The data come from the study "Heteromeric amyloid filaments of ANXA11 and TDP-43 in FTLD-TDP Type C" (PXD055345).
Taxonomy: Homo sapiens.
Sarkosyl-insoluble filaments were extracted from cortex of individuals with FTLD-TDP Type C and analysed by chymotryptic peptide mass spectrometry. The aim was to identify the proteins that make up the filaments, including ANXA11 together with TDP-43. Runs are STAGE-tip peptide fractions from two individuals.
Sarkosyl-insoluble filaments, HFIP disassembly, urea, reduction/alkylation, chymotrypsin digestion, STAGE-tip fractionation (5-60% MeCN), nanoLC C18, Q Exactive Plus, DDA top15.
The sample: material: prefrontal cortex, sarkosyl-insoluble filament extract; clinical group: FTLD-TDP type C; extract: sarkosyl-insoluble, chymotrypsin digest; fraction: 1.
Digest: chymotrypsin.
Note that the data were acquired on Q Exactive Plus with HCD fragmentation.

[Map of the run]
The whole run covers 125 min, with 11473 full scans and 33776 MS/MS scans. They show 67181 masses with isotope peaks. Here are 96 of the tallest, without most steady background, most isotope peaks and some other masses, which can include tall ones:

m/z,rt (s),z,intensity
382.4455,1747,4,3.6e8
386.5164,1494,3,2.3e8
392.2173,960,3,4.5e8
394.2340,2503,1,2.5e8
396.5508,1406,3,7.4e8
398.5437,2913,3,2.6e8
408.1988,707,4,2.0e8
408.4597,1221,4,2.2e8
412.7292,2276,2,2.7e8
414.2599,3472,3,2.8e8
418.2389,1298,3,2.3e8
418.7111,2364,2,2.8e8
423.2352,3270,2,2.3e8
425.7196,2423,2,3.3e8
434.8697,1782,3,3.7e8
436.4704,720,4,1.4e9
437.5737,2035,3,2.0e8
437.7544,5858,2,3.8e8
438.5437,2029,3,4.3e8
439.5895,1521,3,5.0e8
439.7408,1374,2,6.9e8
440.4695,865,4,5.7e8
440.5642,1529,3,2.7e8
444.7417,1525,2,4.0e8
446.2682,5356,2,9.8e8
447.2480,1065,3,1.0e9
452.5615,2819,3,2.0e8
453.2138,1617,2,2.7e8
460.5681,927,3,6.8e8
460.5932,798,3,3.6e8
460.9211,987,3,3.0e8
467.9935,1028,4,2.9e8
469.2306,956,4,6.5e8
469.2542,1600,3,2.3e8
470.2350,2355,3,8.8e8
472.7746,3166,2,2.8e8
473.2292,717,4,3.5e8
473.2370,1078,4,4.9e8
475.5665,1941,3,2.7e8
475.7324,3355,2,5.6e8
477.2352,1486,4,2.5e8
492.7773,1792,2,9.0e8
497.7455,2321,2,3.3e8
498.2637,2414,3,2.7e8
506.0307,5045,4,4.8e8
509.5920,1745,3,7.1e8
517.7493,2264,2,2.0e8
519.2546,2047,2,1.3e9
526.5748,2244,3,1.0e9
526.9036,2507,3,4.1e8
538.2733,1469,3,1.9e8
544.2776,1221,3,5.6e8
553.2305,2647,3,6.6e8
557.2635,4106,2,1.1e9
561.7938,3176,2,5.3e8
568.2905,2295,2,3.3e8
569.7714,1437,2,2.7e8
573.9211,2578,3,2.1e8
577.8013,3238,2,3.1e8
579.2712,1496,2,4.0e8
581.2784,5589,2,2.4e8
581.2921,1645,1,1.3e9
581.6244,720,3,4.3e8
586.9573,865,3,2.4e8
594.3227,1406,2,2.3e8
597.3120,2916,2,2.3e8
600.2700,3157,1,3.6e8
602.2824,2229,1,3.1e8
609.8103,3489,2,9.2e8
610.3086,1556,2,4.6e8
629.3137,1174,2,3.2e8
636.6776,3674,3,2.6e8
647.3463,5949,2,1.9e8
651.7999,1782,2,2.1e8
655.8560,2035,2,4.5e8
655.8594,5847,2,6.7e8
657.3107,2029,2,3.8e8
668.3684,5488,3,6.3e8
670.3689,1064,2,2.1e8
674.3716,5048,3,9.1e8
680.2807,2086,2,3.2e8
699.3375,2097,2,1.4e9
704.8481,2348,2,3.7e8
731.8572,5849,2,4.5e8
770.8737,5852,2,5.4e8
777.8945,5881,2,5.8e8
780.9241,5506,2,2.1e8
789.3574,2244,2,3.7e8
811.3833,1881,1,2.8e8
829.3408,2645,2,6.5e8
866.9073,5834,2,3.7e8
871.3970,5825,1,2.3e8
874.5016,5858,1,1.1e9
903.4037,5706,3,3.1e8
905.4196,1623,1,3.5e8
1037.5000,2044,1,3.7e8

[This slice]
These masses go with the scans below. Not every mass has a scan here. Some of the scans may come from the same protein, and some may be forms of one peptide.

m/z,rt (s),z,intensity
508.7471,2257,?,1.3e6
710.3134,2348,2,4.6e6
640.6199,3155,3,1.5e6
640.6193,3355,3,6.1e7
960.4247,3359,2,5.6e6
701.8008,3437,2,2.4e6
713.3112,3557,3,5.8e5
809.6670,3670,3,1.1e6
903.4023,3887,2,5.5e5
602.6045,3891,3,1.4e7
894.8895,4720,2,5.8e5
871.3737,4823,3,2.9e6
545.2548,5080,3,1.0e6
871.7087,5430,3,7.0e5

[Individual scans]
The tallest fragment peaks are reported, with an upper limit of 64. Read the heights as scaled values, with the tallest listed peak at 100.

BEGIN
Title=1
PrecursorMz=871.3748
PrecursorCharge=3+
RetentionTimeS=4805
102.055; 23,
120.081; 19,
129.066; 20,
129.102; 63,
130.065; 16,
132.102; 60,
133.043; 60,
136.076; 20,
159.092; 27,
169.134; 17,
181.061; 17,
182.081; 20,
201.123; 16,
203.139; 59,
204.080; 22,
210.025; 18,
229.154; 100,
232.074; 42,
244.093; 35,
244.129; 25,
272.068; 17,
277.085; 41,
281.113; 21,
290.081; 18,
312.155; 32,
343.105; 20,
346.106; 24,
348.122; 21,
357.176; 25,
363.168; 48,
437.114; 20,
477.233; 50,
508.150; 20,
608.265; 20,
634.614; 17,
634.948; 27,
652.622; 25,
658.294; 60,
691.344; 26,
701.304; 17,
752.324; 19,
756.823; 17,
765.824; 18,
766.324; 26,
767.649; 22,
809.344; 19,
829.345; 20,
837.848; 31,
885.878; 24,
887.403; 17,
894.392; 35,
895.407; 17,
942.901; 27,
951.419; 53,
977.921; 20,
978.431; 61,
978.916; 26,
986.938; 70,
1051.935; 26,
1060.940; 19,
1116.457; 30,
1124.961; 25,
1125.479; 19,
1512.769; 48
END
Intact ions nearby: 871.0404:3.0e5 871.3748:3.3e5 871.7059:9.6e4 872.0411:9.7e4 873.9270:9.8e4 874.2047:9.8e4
Shortlist:
  QDIKKPDC[Carbamidomethyl]DDWESGLNAM[Oxidation]EC[Carbamidomethyl]AL isolated at M+1: near certain, 99%
Protein: Ferritin heavy chain (FTH1, P02794)
Interpreted peaks: 132.10 [y1 +L] | 203.14 [y2 +A] | 363.17 [y3 +C[Carbamidomethyl]] | 244.09 [b2 +QD] | 357.18 [b3 +I] | 608.27 [b10++] | 701.30 [b11++ +W] | 765.82 [b12++ +E] | 809.34 [b13++ +S] | 837.85 [b14++ +G] | 894.39 [b15++ +L] | 951.42 [b16++ +N] | 986.94 [b17++ +A] | 1124.96 [b19++ +M[Oxidation]E] | 756.82 [b12-H2O++] | 829.35 [b14-NH3++] | 885.88 [b15-NH3++] | 942.90 [b16-NH3++] | 977.92 [b17-H2O++] | 978.43 [b17-NH3++] | 1051.94 [b18-NH3++] | 1116.46 [b19-NH3++] | 204.08 [int. C[Carbamidomethyl]A-CO] | 232.07 [int. C[Carbamidomethyl]A] | 272.07 [int. EC[Carbamidomethyl]-H2O] | 277.09 [int. M[Oxidation]E] | 290.08 [int. EC[Carbamidomethyl]] | 348.12 [int. AM[Oxidation]E] | 437.11 [int. M[Oxidation]EC[Carbamidomethyl]] | 508.15 [int. AM[Oxidation]EC[Carbamidomethyl]] | 102.06 [Imm-E] | 133.04 [Imm-C(cam)] | 159.09 [Imm-W] | 766.32 [b12++ M+1]

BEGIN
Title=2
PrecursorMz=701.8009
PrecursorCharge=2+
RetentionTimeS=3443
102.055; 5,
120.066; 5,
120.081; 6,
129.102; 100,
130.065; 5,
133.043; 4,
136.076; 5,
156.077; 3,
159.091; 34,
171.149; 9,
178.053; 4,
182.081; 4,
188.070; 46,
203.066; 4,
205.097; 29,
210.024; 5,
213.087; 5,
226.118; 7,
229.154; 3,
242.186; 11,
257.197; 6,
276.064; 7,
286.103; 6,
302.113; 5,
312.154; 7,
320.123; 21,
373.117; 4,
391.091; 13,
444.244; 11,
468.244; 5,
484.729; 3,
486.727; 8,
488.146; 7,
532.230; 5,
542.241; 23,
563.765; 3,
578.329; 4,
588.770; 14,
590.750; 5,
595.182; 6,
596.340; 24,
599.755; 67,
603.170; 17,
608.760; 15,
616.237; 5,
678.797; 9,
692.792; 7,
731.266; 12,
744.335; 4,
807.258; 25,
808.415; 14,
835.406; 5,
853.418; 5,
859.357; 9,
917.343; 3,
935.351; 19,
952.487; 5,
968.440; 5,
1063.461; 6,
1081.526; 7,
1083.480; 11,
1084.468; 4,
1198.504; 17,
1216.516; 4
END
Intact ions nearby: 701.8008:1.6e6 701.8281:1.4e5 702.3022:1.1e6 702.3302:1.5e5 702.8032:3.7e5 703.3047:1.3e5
Shortlist:
  [Gln->pyro-Glu]-QDIKKPDC[Carbamidomethyl]DDW: near certain, 99%
Protein: Ferritin heavy chain (FTH1, P02794)
Interpreted peaks: 205.10 [y1 +W] | 320.12 [y2 +D] | 595.18 [y4 +C[Carbamidomethyl]D] | 807.26 [y6 +PD] | 935.35 [y7 +K] | 1063.46 [y8 +K] | 532.23 [y8++] | 588.77 [y9++ +I] | 468.24 [b4] | 596.34 [b5 +K] | 808.42 [b7 +PD] | 968.44 [b8 +C[Carbamidomethyl]] | 484.73 [b8++] | 1083.48 [b9 +D] | 542.24 [b9++] | 1198.50 [b10 +D] | 599.76 [b10++] | 302.11 [y2-H2O] | 917.34 [y7-H2O] | 578.33 [b5-H2O] | 590.75 [b10-H2O++] | 312.15 [a3] | 692.79 [precursor-H2O++] | 213.09 [int. PD] | 242.19 [int. IK] | 257.20 [int. KK] | 276.06 [int. DC[Carbamidomethyl]] | 373.12 [int. PDC[Carbamidomethyl]] | 391.09 [int. DC[Carbamidomethyl]D] | 488.15 [int. PDC[Carbamidomethyl]D] | 603.17 [int. PDC[Carbamidomethyl]DD] | 133.04 [Imm-C(cam)] | 159.09 [Imm-W]

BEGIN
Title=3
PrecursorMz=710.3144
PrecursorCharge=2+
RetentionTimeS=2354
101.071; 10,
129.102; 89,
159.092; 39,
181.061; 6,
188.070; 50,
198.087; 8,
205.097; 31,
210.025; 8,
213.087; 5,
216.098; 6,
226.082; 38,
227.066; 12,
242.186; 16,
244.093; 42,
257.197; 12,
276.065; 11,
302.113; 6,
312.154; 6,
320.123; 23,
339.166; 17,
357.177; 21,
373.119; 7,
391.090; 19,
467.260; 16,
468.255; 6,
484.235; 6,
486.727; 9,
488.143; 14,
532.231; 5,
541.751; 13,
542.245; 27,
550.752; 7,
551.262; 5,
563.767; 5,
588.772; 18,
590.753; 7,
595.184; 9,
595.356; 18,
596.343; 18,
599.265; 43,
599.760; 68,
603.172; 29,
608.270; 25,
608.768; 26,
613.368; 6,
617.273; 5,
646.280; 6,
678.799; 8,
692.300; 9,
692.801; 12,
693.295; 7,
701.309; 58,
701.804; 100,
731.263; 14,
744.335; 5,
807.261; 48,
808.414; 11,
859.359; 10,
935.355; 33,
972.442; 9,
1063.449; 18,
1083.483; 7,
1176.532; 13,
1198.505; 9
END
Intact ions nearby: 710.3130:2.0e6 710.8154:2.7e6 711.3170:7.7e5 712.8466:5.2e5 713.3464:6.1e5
Relative to scan 2, this peptide measures about 17.03 Da heavier. Recurring here: scan 2's y1, y2, y4, y6, y7, y8, y8++ and y9++. Shifted by that mass, divided by the ion's charge: that scan's b5 to 613.37, b9++ to 550.75, b10++ to 608.27.
Shortlist:
  QDIKKPDC[Carbamidomethyl]DDW: near certain, 99%
Protein: Ferritin heavy chain (FTH1, P02794)
Interpreted peaks: 205.10 [y1 +W] | 320.12 [y2 +D] | 595.18 [y4 +C[Carbamidomethyl]D] | 807.26 [y6 +PD] | 935.36 [y7 +K] | 1063.45 [y8 +K] | 532.23 [y8++] | 1176.53 [y9 +I] | 588.77 [y9++] | 646.28 [y10++ +D] | 244.09 [b2 +QD] | 357.18 [b3 +I] | 613.37 [b5 +KK] | 550.75 [b9++] | 608.27 [b10++ +D] | 302.11 [y2-H2O] | 226.08 [b2-H2O] | 227.07 [b2-NH3] | 339.17 [b3-H2O] | 467.26 [b4-H2O] | 595.36 [b5-H2O] | 596.34 [b5-NH3] | 808.41 [b7-NH3] | 484.24 [b8-H2O++] | 1083.48 [b9-NH3] | 541.75 [b9-H2O++] | 542.25 [b9-NH3++] | 1198.51 [b10-NH3] | 599.27 [b10-H2O++] | 599.76 [b10-NH3++] | 101.07 [a1] | 216.10 [a2] | 701.31 [precursor-H2O++] | 701.80 [precursor-NH3++] | 213.09 [int. PD] | 242.19 [int. IK] | 257.20 [int. KK] | 276.07 [int. DC[Carbamidomethyl]] | 373.12 [int. PDC[Carbamidomethyl]] | 391.09 [int. DC[Carbamidomethyl]D] | 488.14 [int. PDC[Carbamidomethyl]D] | 603.17 [int. PDC[Carbamidomethyl]DD] | 159.09 [Imm-W] | 608.77 [b10++ M+1]

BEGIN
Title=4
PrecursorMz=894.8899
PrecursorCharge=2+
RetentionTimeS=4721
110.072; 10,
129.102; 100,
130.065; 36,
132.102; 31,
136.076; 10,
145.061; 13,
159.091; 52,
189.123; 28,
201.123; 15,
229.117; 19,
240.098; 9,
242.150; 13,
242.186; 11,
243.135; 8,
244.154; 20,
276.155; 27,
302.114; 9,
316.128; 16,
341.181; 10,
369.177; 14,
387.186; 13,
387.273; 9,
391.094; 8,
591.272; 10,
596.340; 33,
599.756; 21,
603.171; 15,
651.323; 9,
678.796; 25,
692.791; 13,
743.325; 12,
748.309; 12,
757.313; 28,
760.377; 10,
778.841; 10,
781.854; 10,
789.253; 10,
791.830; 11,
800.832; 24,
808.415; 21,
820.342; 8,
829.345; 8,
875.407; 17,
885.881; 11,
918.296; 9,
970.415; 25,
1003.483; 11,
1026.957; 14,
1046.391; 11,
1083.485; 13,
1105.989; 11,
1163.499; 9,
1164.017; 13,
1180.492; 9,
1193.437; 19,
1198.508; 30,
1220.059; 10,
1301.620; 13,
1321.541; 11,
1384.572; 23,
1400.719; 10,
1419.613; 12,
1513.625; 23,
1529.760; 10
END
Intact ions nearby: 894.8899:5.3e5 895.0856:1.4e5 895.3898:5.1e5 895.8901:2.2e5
Relative to scan 2, the neutral mass is about 386.18 Da heavier. Recurring here: that scan's b5, b7, b9, b10 and b10++. Moved by the same mass, divided by the ion's charge: that scan's y1 to 591.27 (y5 here), y6 to 1193.44 (y10 here), y7 to 1321.54 (y11 here), y9++ to 781.85 (y13++ here).
Shortlist:
  [Gln->pyro-Glu]-QDIKKPDC[Carbamidomethyl]DDWESGL: near certain, 99%
Protein: Ferritin heavy chain (FTH1, P02794)
Interpreted peaks: 132.10 [y1 +L] | 189.12 [y2 +G] | 276.16 [y3 +S] | 591.27 [y5 +WE] | 1193.44 [y10] | 1321.54 [y11 +K] | 781.85 [y13++ +IK] | 596.34 [b5] | 808.42 [b7 +PD] | 1083.49 [b9 +C[Carbamidomethyl]D] | 1198.51 [b10 +D] | 599.76 [b10++] | 1384.57 [b11 +W] | 692.79 [b11++] | 1513.63 [b12 +E] | 757.31 [b12++] | 800.83 [b13++ +S] | 829.35 [b14++ +G] | 387.19 [y4-H2O] | 1180.49 [b10-H2O] | 748.31 [b12-H2O++] | 791.83 [b13-H2O++] | 820.34 [b14-H2O++] | 885.88 [precursor-H2O++] | 145.06 [int. SG] | 201.12 [int. DI-CO] | 229.12 [int. DI] | 242.19 [int. IK] | 302.11 [int. DW] | 316.13 [int. WE] | 341.18 [int. KPD] | 391.09 [int. DC[Carbamidomethyl]D] | 603.17 [int. PDC[Carbamidomethyl]DD] | 789.25 [int. PDC[Carbamidomethyl]DDW] | 159.09 [Imm-W]

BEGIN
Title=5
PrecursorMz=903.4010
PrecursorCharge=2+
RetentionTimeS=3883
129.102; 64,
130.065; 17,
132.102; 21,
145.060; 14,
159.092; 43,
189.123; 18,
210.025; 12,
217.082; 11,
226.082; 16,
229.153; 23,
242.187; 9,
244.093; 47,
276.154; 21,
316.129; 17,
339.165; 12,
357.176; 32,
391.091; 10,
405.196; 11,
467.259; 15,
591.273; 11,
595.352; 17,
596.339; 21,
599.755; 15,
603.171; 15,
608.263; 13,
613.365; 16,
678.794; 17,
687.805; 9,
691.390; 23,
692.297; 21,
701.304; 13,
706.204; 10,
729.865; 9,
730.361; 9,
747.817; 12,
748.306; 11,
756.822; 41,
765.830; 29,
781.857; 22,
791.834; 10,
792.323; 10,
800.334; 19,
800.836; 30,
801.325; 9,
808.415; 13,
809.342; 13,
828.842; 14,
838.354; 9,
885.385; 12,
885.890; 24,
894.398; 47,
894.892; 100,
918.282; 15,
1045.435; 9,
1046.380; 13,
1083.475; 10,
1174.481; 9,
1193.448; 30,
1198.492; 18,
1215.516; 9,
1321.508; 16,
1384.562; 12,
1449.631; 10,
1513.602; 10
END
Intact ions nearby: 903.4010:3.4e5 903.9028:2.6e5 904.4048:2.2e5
Relative to scan 4, the neutral mass is about 17.02 Da heavier. Recurring here: that scan's y1, y2, y3, y5, y10 and y13++. Moved by the same mass, divided by the ion's charge: that scan's b5 to 613.37, b10 to 1215.52, b10++ to 608.26, b11++ to 701.30, b12++ to 765.83.
Shortlist:
  QDIKKPDC[Carbamidomethyl]DDWESGL: near certain, 99%
Protein: Ferritin heavy chain (FTH1, P02794)
Interpreted peaks: 132.10 [y1 +L] | 189.12 [y2 +G] | 276.15 [y3 +S] | 405.20 [y4 +E] | 591.27 [y5 +W] | 1193.45 [y10] | 1449.63 [y12 +KK] | 781.86 [y13++ +I] | 244.09 [b2 +QD] | 357.18 [b3 +I] | 613.37 [b5 +KK] | 1215.52 [b10] | 608.26 [b10++] | 701.30 [b11++ +W] | 765.83 [b12++ +E] | 809.34 [b13++ +S] | 226.08 [b2-H2O] | 339.17 [b3-H2O] | 467.26 [b4-H2O] | 595.35 [b5-H2O] | 596.34 [b5-NH3] | 808.42 [b7-NH3] | 1083.48 [b9-NH3] | 1198.49 [b10-NH3] | 599.76 [b10-NH3++] | 1384.56 [b11-NH3] | 692.30 [b11-H2O++] | 1513.60 [b12-NH3] | 756.82 [b12-H2O++] | 800.33 [b13-H2O++] | 800.84 [b13-NH3++] | 828.84 [b14-H2O++] | 894.40 [precursor-H2O++] | 894.89 [precursor-NH3++] | 145.06 [int. SG] | 217.08 [int. ES] | 242.19 [int. IK] | 316.13 [int. WE] | 391.09 [int. DC[Carbamidomethyl]D] | 603.17 [int. PDC[Carbamidomethyl]DD] | 159.09 [Imm-W]

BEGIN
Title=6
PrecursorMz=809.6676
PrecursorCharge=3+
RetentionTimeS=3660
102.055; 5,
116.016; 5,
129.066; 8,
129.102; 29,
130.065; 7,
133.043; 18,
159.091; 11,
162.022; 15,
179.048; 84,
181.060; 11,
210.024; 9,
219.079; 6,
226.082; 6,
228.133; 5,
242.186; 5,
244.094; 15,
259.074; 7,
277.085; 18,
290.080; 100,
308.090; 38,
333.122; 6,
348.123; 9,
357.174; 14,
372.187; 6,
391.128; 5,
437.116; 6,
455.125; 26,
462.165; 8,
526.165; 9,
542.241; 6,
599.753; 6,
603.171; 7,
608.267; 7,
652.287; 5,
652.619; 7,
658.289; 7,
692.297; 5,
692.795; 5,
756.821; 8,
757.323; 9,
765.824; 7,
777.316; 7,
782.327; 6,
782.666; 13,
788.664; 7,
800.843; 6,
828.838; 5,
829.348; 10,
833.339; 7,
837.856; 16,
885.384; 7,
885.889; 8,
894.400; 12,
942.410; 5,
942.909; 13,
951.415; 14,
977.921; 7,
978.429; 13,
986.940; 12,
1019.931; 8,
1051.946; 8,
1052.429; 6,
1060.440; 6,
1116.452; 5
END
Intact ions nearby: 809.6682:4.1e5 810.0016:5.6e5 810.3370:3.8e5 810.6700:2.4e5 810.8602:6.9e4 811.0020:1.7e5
Against scan 5, this peptide measures about 621.19 Da heavier. Recurring here: that scan's b2, b3, b10++ and b12++.
Shortlist:
  QDIKKPDC[Carbamidomethyl]DDWESGLNAM[Oxidation]EC[Carbamidomethyl]: near certain, 99%
Protein: Ferritin heavy chain (FTH1, P02794)
Interpreted peaks: 179.05 [y1 +C[Carbamidomethyl]] | 308.09 [y2 +E] | 455.13 [y3 +M[Oxidation]] | 526.17 [y4 +A] | 244.09 [b2 +QD] | 357.17 [b3 +I] | 608.27 [b10++] | 765.82 [b12++ +WE] | 837.86 [b14++ +SG] | 894.40 [b15++ +L] | 951.42 [b16++ +N] | 986.94 [b17++ +A] | 1060.44 [b18++ +M[Oxidation]] | 290.08 [y2-H2O] | 391.13 [y3-CH4SO] | 437.12 [y3-H2O] | 462.17 [y4-CH4SO] | 833.34 [y8-CH4SO] | 226.08 [b2-H2O] | 542.24 [b9-NH3++] | 599.75 [b10-NH3++] | 692.30 [b11-H2O++] | 692.80 [b11-NH3++] | 756.82 [b12-H2O++] | 757.32 [b12-NH3++] | 800.84 [b13-NH3++] | 828.84 [b14-H2O++] | 829.35 [b14-NH3++] | 885.38 [b15-H2O++] | 885.89 [b15-NH3++] | 942.41 [b16-H2O++] | 942.91 [b16-NH3++] | 977.92 [b17-H2O++] | 978.43 [b17-NH3++] | 1051.95 [b18-NH3++] | 1116.45 [b19-NH3++] | 219.08 [int. AM[Oxidation]] | 228.13 [int. LN] | 242.19 [int. IK] | 259.07 [int. M[Oxidation]E-H2O] | 277.09 [int. M[Oxidation]E] | 333.12 [int. NAM[Oxidation]] | 348.12 [int. AM[Oxidation]E] | 372.19 [int. SGLN] | 603.17 [int. PDC[Carbamidomethyl]DD] | 102.06 [Imm-E] | 133.04 [Imm-C(cam)] | 159.09 [Imm-W]

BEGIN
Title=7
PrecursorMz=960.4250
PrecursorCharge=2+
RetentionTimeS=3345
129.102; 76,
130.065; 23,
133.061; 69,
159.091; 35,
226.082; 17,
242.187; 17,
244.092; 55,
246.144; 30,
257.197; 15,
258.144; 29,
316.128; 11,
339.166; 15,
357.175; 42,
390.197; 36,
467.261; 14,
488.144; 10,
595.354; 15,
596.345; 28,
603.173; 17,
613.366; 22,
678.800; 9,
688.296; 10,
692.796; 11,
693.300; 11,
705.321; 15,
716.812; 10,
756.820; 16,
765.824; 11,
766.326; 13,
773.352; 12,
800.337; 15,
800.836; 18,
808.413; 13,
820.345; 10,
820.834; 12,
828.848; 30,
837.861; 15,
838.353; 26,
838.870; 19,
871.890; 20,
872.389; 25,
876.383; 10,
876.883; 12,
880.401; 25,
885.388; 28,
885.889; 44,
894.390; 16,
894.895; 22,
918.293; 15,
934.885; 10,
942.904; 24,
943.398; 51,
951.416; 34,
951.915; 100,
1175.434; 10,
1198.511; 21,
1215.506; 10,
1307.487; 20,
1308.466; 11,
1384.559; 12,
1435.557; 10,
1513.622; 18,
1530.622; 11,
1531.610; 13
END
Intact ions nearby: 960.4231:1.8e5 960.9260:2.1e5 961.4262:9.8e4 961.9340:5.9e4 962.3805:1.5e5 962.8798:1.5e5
Against scan 5, the neutral mass is about 114.05 Da heavier. The peaks in common include scan 5's b2, b3, b5 and b12++. Moved by the same mass, divided by the ion's charge: that scan's y1 to 246.14 (y2 here), y3 to 390.20 (y4 here), y5 to 705.32 (y6 here), y10 to 1307.49 (y11 here), y13++ to 838.87 (y14++ here).
Shortlist:
  QDIKKPDC[Carbamidomethyl]DDWESGLN: near certain, 99%
Protein: Ferritin heavy chain (FTH1, P02794)
Interpreted peaks: 133.06 [y1 +N] | 246.14 [y2 +L] | 390.20 [y4 +SG] | 705.32 [y6 +WE] | 820.35 [y7 +D] | 1307.49 [y11] | 1435.56 [y12 +K] | 838.87 [y14++ +IK] | 244.09 [b2 +QD] | 357.18 [b3 +I] | 613.37 [b5 +KK] | 765.82 [b12++] | 837.86 [b14++ +SG] | 894.39 [b15++ +L] | 688.30 [y6-NH3] | 226.08 [b2-H2O] | 339.17 [b3-H2O] | 467.26 [b4-H2O] | 595.35 [b5-H2O] | 596.35 [b5-NH3] | 808.41 [b7-NH3] | 1198.51 [b10-NH3] | 1384.56 [b11-NH3] | 692.80 [b11-NH3++] | 1513.62 [b12-NH3] | 756.82 [b12-H2O++] | 800.34 [b13-H2O++] | 800.84 [b13-NH3++] | 828.85 [b14-H2O++] | 885.39 [b15-H2O++] | 885.89 [b15-NH3++] | 951.42 [precursor-H2O++] | 951.92 [precursor-NH3++] | 242.19 [int. IK] | 257.20 [int. KK] | 258.14 [int. SGL] | 316.13 [int. WE] | 488.14 [int. PDC[Carbamidomethyl]D] | 603.17 [int. PDC[Carbamidomethyl]DD] | 159.09 [Imm-W] | 693.30 [b11-NH3++ M+1] | 766.33 [b12++ M+1] | 894.90 [b15++ M+1]

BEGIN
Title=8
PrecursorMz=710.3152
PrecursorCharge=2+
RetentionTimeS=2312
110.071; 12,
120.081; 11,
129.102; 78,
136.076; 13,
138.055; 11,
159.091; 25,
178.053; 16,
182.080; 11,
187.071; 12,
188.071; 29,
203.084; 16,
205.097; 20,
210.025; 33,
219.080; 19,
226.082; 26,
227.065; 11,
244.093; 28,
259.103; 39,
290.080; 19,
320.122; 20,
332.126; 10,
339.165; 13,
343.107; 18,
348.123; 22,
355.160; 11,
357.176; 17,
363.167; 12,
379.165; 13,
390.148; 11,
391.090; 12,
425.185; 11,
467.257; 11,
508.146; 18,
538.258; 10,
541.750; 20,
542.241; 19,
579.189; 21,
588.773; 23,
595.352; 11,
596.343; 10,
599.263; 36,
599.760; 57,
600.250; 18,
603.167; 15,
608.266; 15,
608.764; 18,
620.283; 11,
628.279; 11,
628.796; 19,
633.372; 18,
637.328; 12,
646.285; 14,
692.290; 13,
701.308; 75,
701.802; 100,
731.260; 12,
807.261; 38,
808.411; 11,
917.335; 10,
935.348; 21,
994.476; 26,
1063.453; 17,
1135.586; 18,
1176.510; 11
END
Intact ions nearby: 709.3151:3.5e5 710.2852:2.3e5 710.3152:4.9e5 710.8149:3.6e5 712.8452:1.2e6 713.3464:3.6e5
Same precursor as scan 3. Shared peaks include that scan's b10++, y1, y2, y6, y7, y8, y9++ and y10++.
Shortlist:
  QDIKKPDC[Carbamidomethyl]DDW: near certain, 99%
Protein: Ferritin heavy chain (FTH1, P02794)
Interpreted peaks: 205.10 [y1 +W] | 320.12 [y2 +D] | 807.26 [y6] | 935.35 [y7 +K] | 1063.45 [y8 +K] | 588.77 [y9++ +I] | 646.29 [y10++ +D] | 244.09 [b2 +QD] | 357.18 [b3 +I] | 608.27 [b10++] | 917.34 [y7-H2O] | 226.08 [b2-H2O] | 227.07 [b2-NH3] | 339.17 [b3-H2O] | 467.26 [b4-H2O] | 595.35 [b5-H2O] | 596.34 [b5-NH3] | 808.41 [b7-NH3] | 541.75 [b9-H2O++] | 542.24 [b9-NH3++] | 599.26 [b10-H2O++] | 599.76 [b10-NH3++] | 701.31 [precursor-H2O++] | 701.80 [precursor-NH3++] | 391.09 [int. DC[Carbamidomethyl]D] | 603.17 [int. PDC[Carbamidomethyl]DD] | 159.09 [Imm-W] | 608.76 [b10++ M+1]

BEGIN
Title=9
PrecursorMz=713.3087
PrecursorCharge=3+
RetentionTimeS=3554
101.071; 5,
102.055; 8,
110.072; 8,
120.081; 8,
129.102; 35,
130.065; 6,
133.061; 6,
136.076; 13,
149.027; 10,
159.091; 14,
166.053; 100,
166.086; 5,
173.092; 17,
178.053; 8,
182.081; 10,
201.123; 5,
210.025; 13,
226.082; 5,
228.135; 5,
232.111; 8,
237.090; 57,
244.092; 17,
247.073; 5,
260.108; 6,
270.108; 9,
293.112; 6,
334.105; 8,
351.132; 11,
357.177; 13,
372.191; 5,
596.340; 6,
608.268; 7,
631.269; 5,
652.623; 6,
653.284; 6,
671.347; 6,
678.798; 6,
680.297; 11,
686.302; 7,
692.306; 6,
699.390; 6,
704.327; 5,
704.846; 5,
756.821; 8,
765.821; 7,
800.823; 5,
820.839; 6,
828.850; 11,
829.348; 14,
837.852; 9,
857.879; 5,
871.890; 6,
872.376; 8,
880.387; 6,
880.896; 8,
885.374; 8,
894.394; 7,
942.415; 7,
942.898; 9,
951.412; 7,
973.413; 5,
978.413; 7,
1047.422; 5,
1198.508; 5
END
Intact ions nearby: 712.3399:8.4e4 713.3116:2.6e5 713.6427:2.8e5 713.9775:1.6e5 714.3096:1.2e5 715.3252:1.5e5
Against scan 6, the neutral mass is about 289.08 Da lighter. Recurring here: that scan's b2, b3, b12++, b14++, b15++ and b16++. Moved by the same mass: that scan's y3 to 166.05 (y1 here), y4 to 237.09 (y2 here).
Shortlist:
  QDIKKPDC[Carbamidomethyl]DDWESGLNAM[Oxidation]: very likely, 90%
Protein: Ferritin heavy chain (FTH1, P02794)
Interpreted peaks: 166.05 [y1 +M[Oxidation]] | 237.09 [y2 +A] | 351.13 [y3 +N] | 608.27 [y6 +SGL] | 244.09 [b2 +QD] | 357.18 [b3 +I] | 765.82 [b12++] | 837.85 [b14++ +SG] | 894.39 [b15++ +L] | 951.41 [b16++ +N] | 173.09 [y2-CH4SO] | 334.11 [y3-NH3] | 226.08 [b2-H2O] | 596.34 [b5-NH3] | 1198.51 [b10-NH3] | 692.31 [b11-H2O++] | 756.82 [b12-H2O++] | 800.82 [b13-NH3++] | 828.85 [b14-H2O++] | 829.35 [b14-NH3++] | 942.42 [b16-H2O++] | 942.90 [b16-NH3++] | 978.41 [b17-NH3++] | 101.07 [a1] | 228.14 [int. LN] | 102.06 [Imm-E] | 159.09 [Imm-W]

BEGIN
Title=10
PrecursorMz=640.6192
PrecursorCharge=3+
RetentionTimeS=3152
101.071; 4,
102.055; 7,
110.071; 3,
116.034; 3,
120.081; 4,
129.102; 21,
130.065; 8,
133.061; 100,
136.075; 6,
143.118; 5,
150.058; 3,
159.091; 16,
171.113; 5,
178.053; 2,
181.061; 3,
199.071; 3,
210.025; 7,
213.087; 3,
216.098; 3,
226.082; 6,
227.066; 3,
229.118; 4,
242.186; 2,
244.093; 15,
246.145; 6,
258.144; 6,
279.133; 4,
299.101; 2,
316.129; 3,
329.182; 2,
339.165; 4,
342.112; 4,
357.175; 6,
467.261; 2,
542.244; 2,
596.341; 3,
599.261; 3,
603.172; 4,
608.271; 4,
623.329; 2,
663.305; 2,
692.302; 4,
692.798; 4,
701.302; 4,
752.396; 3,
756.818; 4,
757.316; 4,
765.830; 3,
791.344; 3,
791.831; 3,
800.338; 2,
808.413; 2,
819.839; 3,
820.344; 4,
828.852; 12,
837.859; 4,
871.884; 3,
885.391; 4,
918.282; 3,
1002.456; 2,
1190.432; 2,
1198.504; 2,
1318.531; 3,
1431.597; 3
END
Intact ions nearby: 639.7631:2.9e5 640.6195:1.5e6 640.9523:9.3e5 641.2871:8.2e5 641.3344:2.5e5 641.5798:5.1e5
The same neutral mass as scan 7, at another charge, but 3 min earlier. The peaks in common include that scan's b2, b3, b12++, b14++, y1, y2 and y7.
Shortlist:
  QDIKKPDC[Carbamidomethyl]DDWESGLN: near certain, 99%
Protein: Ferritin heavy chain (FTH1, P02794)
Interpreted peaks: 133.06 [y1 +N] | 246.15 [y2 +L] | 820.34 [y7] | 244.09 [b2 +QD] | 357.18 [b3 +I] | 608.27 [b10++] | 701.30 [b11++ +W] | 765.83 [b12++ +E] | 837.86 [b14++ +SG] | 116.03 [y1-NH3] | 229.12 [y2-NH3] | 226.08 [b2-H2O] | 227.07 [b2-NH3] | 339.17 [b3-H2O] | 467.26 [b4-H2O] | 596.34 [b5-NH3] | 808.41 [b7-NH3] | 542.24 [b9-NH3++] | 1198.50 [b10-NH3] | 599.26 [b10-H2O++] | 692.30 [b11-H2O++] | 692.80 [b11-NH3++] | 756.82 [b12-H2O++] | 757.32 [b12-NH3++] | 800.34 [b13-H2O++] | 828.85 [b14-H2O++] | 885.39 [b15-H2O++] | 101.07 [a1] | 216.10 [a2] | 329.18 [a3] | 143.12 [int. GL-CO] | 171.11 [int. GL] | 213.09 [int. PD] | 242.19 [int. IK] | 258.14 [int. SGL] | 316.13 [int. WE] | 603.17 [int. PDC[Carbamidomethyl]DD] | 102.06 [Imm-E] | 159.09 [Imm-W]

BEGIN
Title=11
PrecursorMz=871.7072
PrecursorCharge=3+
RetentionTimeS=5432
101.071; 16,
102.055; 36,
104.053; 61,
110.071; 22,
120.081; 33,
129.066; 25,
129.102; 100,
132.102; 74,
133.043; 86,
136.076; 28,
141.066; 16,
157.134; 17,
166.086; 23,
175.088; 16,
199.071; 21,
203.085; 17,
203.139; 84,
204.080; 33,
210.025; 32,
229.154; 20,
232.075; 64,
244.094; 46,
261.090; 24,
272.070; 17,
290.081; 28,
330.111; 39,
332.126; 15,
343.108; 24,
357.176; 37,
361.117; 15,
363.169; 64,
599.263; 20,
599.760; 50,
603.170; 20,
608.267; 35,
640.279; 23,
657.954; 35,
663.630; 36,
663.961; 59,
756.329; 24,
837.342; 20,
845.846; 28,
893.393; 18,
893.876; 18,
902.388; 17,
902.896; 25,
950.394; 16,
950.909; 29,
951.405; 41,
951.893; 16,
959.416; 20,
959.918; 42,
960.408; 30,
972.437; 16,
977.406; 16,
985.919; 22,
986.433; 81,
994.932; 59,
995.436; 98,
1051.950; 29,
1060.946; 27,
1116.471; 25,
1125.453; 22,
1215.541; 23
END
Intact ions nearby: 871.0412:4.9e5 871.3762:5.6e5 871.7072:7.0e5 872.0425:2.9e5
Shortlist:
  QDIKKPDC[Carbamidomethyl]DDW[Oxidation]ESGLNAMEC[Carbamidomethyl]AL isolated at M+2: likely, 65%
  QDIKKPDC[Carbamidomethyl]DDWESGLN[Deamidated]AM[Oxidation]EC[Carbamidomethyl]AL isolated at M+1: long shot, 15%
  QDIKKPDC[Carbamidomethyl]DDWESGLNAM[Oxidation]EC[Carbamidomethyl]AL isolated at M+2: long shot, 10%
Protein: Ferritin heavy chain (FTH1, P02794)
Interpreted peaks, assuming the first: 132.10 [y1 +L] | 203.14 [y2 +A] | 363.17 [y3 +C[Carbamidomethyl]] | 244.09 [b2 +QD] | 357.18 [b3 +I] | 1215.54 [b10] | 608.27 [b10++] | 845.85 [b14++] | 902.39 [b15++ +L] | 959.42 [b16++ +N] | 994.93 [b17++ +A] | 599.26 [b10-H2O++] | 599.76 [b10-NH3++] | 837.34 [b14-NH3++] | 893.39 [b15-H2O++] | 893.88 [b15-NH3++] | 950.91 [b16-NH3++] | 985.92 [b17-H2O++] | 986.43 [b17-NH3++] | 1051.95 [b18-NH3++] | 1116.47 [b19-NH3++] | 101.07 [a1] | 175.09 [int. AM-CO] | 203.09 [int. AM] | 204.08 [int. C[Carbamidomethyl]A-CO] | 232.08 [int. C[Carbamidomethyl]A] | 261.09 [int. ME] | 272.07 [int. EC[Carbamidomethyl]-H2O] | 290.08 [int. EC[Carbamidomethyl]] | 332.13 [int. W[Oxidation]E] | 343.11 [int. EC[Carbamidomethyl]A-H2O] | 361.12 [int. EC[Carbamidomethyl]A] | 603.17 [int. PDC[Carbamidomethyl]DD] | 102.06 [Imm-E] | 104.05 [Imm-M] | 133.04 [Imm-C(cam)] | 902.90 [b15++ M+1] | 951.41 [b16-NH3++ M+1] | 959.92 [b16++ M+1] | 995.44 [b17++ M+1]

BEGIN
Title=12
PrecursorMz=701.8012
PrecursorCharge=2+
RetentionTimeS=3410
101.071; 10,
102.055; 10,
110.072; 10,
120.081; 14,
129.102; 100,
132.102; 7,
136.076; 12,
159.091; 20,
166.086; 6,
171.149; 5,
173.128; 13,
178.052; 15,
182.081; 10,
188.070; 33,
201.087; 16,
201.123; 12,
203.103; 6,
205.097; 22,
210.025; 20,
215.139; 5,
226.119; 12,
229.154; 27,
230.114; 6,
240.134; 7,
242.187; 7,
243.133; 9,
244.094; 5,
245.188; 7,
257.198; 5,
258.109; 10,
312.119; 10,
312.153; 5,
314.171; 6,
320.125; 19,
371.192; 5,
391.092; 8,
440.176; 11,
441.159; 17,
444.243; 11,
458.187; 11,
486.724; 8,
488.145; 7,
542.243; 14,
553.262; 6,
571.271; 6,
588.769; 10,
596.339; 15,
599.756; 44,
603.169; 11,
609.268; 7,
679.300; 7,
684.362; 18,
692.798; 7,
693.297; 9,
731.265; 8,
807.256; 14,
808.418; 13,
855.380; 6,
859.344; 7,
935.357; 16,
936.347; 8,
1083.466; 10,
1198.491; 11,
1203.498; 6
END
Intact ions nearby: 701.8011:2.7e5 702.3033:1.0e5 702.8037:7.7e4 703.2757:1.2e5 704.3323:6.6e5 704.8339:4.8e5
The same precursor as scan 2. Recurring here: that scan's b9++, b10, b10++, y1, y2, y6, y7 and y9++.
Shortlist:
  [Gln->pyro-Glu]-QDIKKPDC[Carbamidomethyl]DDW: near certain, 99%
Protein: Ferritin heavy chain (FTH1, P02794)
Interpreted peaks: 205.10 [y1 +W] | 320.13 [y2 +D] | 807.26 [y6] | 935.36 [y7 +K] | 588.77 [y9++ +IK] | 596.34 [b5] | 808.42 [b7 +PD] | 1083.47 [b9 +C[Carbamidomethyl]D] | 542.24 [b9++] | 1198.49 [b10 +D] | 599.76 [b10++] | 312.15 [a3] | 692.80 [precursor-H2O++] | 391.09 [int. DC[Carbamidomethyl]D] | 488.15 [int. PDC[Carbamidomethyl]D] | 603.17 [int. PDC[Carbamidomethyl]DD] | 101.07 [Imm-Q] | 159.09 [Imm-W] | 693.30 [precursor-H2O++ M+1]

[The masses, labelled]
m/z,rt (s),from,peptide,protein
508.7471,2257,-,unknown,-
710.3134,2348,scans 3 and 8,QDIKKPDC[Carbamidomethyl]DDW,FTH1
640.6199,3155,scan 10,QDIKKPDC[Carbamidomethyl]DDWESGLN,FTH1
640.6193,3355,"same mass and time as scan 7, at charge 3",QDIKKPDC[Carbamidomethyl]DDWESGLN,FTH1
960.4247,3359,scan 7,QDIKKPDC[Carbamidomethyl]DDWESGLN,FTH1
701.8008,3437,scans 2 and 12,[Gln->pyro-Glu]-QDIKKPDC[Carbamidomethyl]DDW,FTH1
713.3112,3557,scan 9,QDIKKPDC[Carbamidomethyl]DDWESGLNAM[Oxidation],FTH1
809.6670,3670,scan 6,QDIKKPDC[Carbamidomethyl]DDWESGLNAM[Oxidation]EC[Carbamidomethyl],FTH1
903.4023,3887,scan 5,QDIKKPDC[Carbamidomethyl]DDWESGL,FTH1
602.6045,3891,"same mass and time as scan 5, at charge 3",QDIKKPDC[Carbamidomethyl]DDWESGL,FTH1
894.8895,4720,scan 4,[Gln->pyro-Glu]-QDIKKPDC[Carbamidomethyl]DDWESGL,FTH1
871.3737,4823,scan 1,QDIKKPDC[Carbamidomethyl]DDWESGLNAM[Oxidation]EC[Carbamidomethyl]AL isolated at M+1,FTH1
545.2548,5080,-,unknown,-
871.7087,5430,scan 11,QDIKKPDC[Carbamidomethyl]DDW[Oxidation]ESGLNAMEC[Carbamidomethyl]AL isolated at M+2 (modification uncertain),FTH1

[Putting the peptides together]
- Scans 1, 2, 3, 4, 5, 6, 7, 8, 9, 10, 11 and 12: 6 peptides of Ferritin heavy chain (FTH1, P02794). These scans cover residues 84-105 of its 183 residues.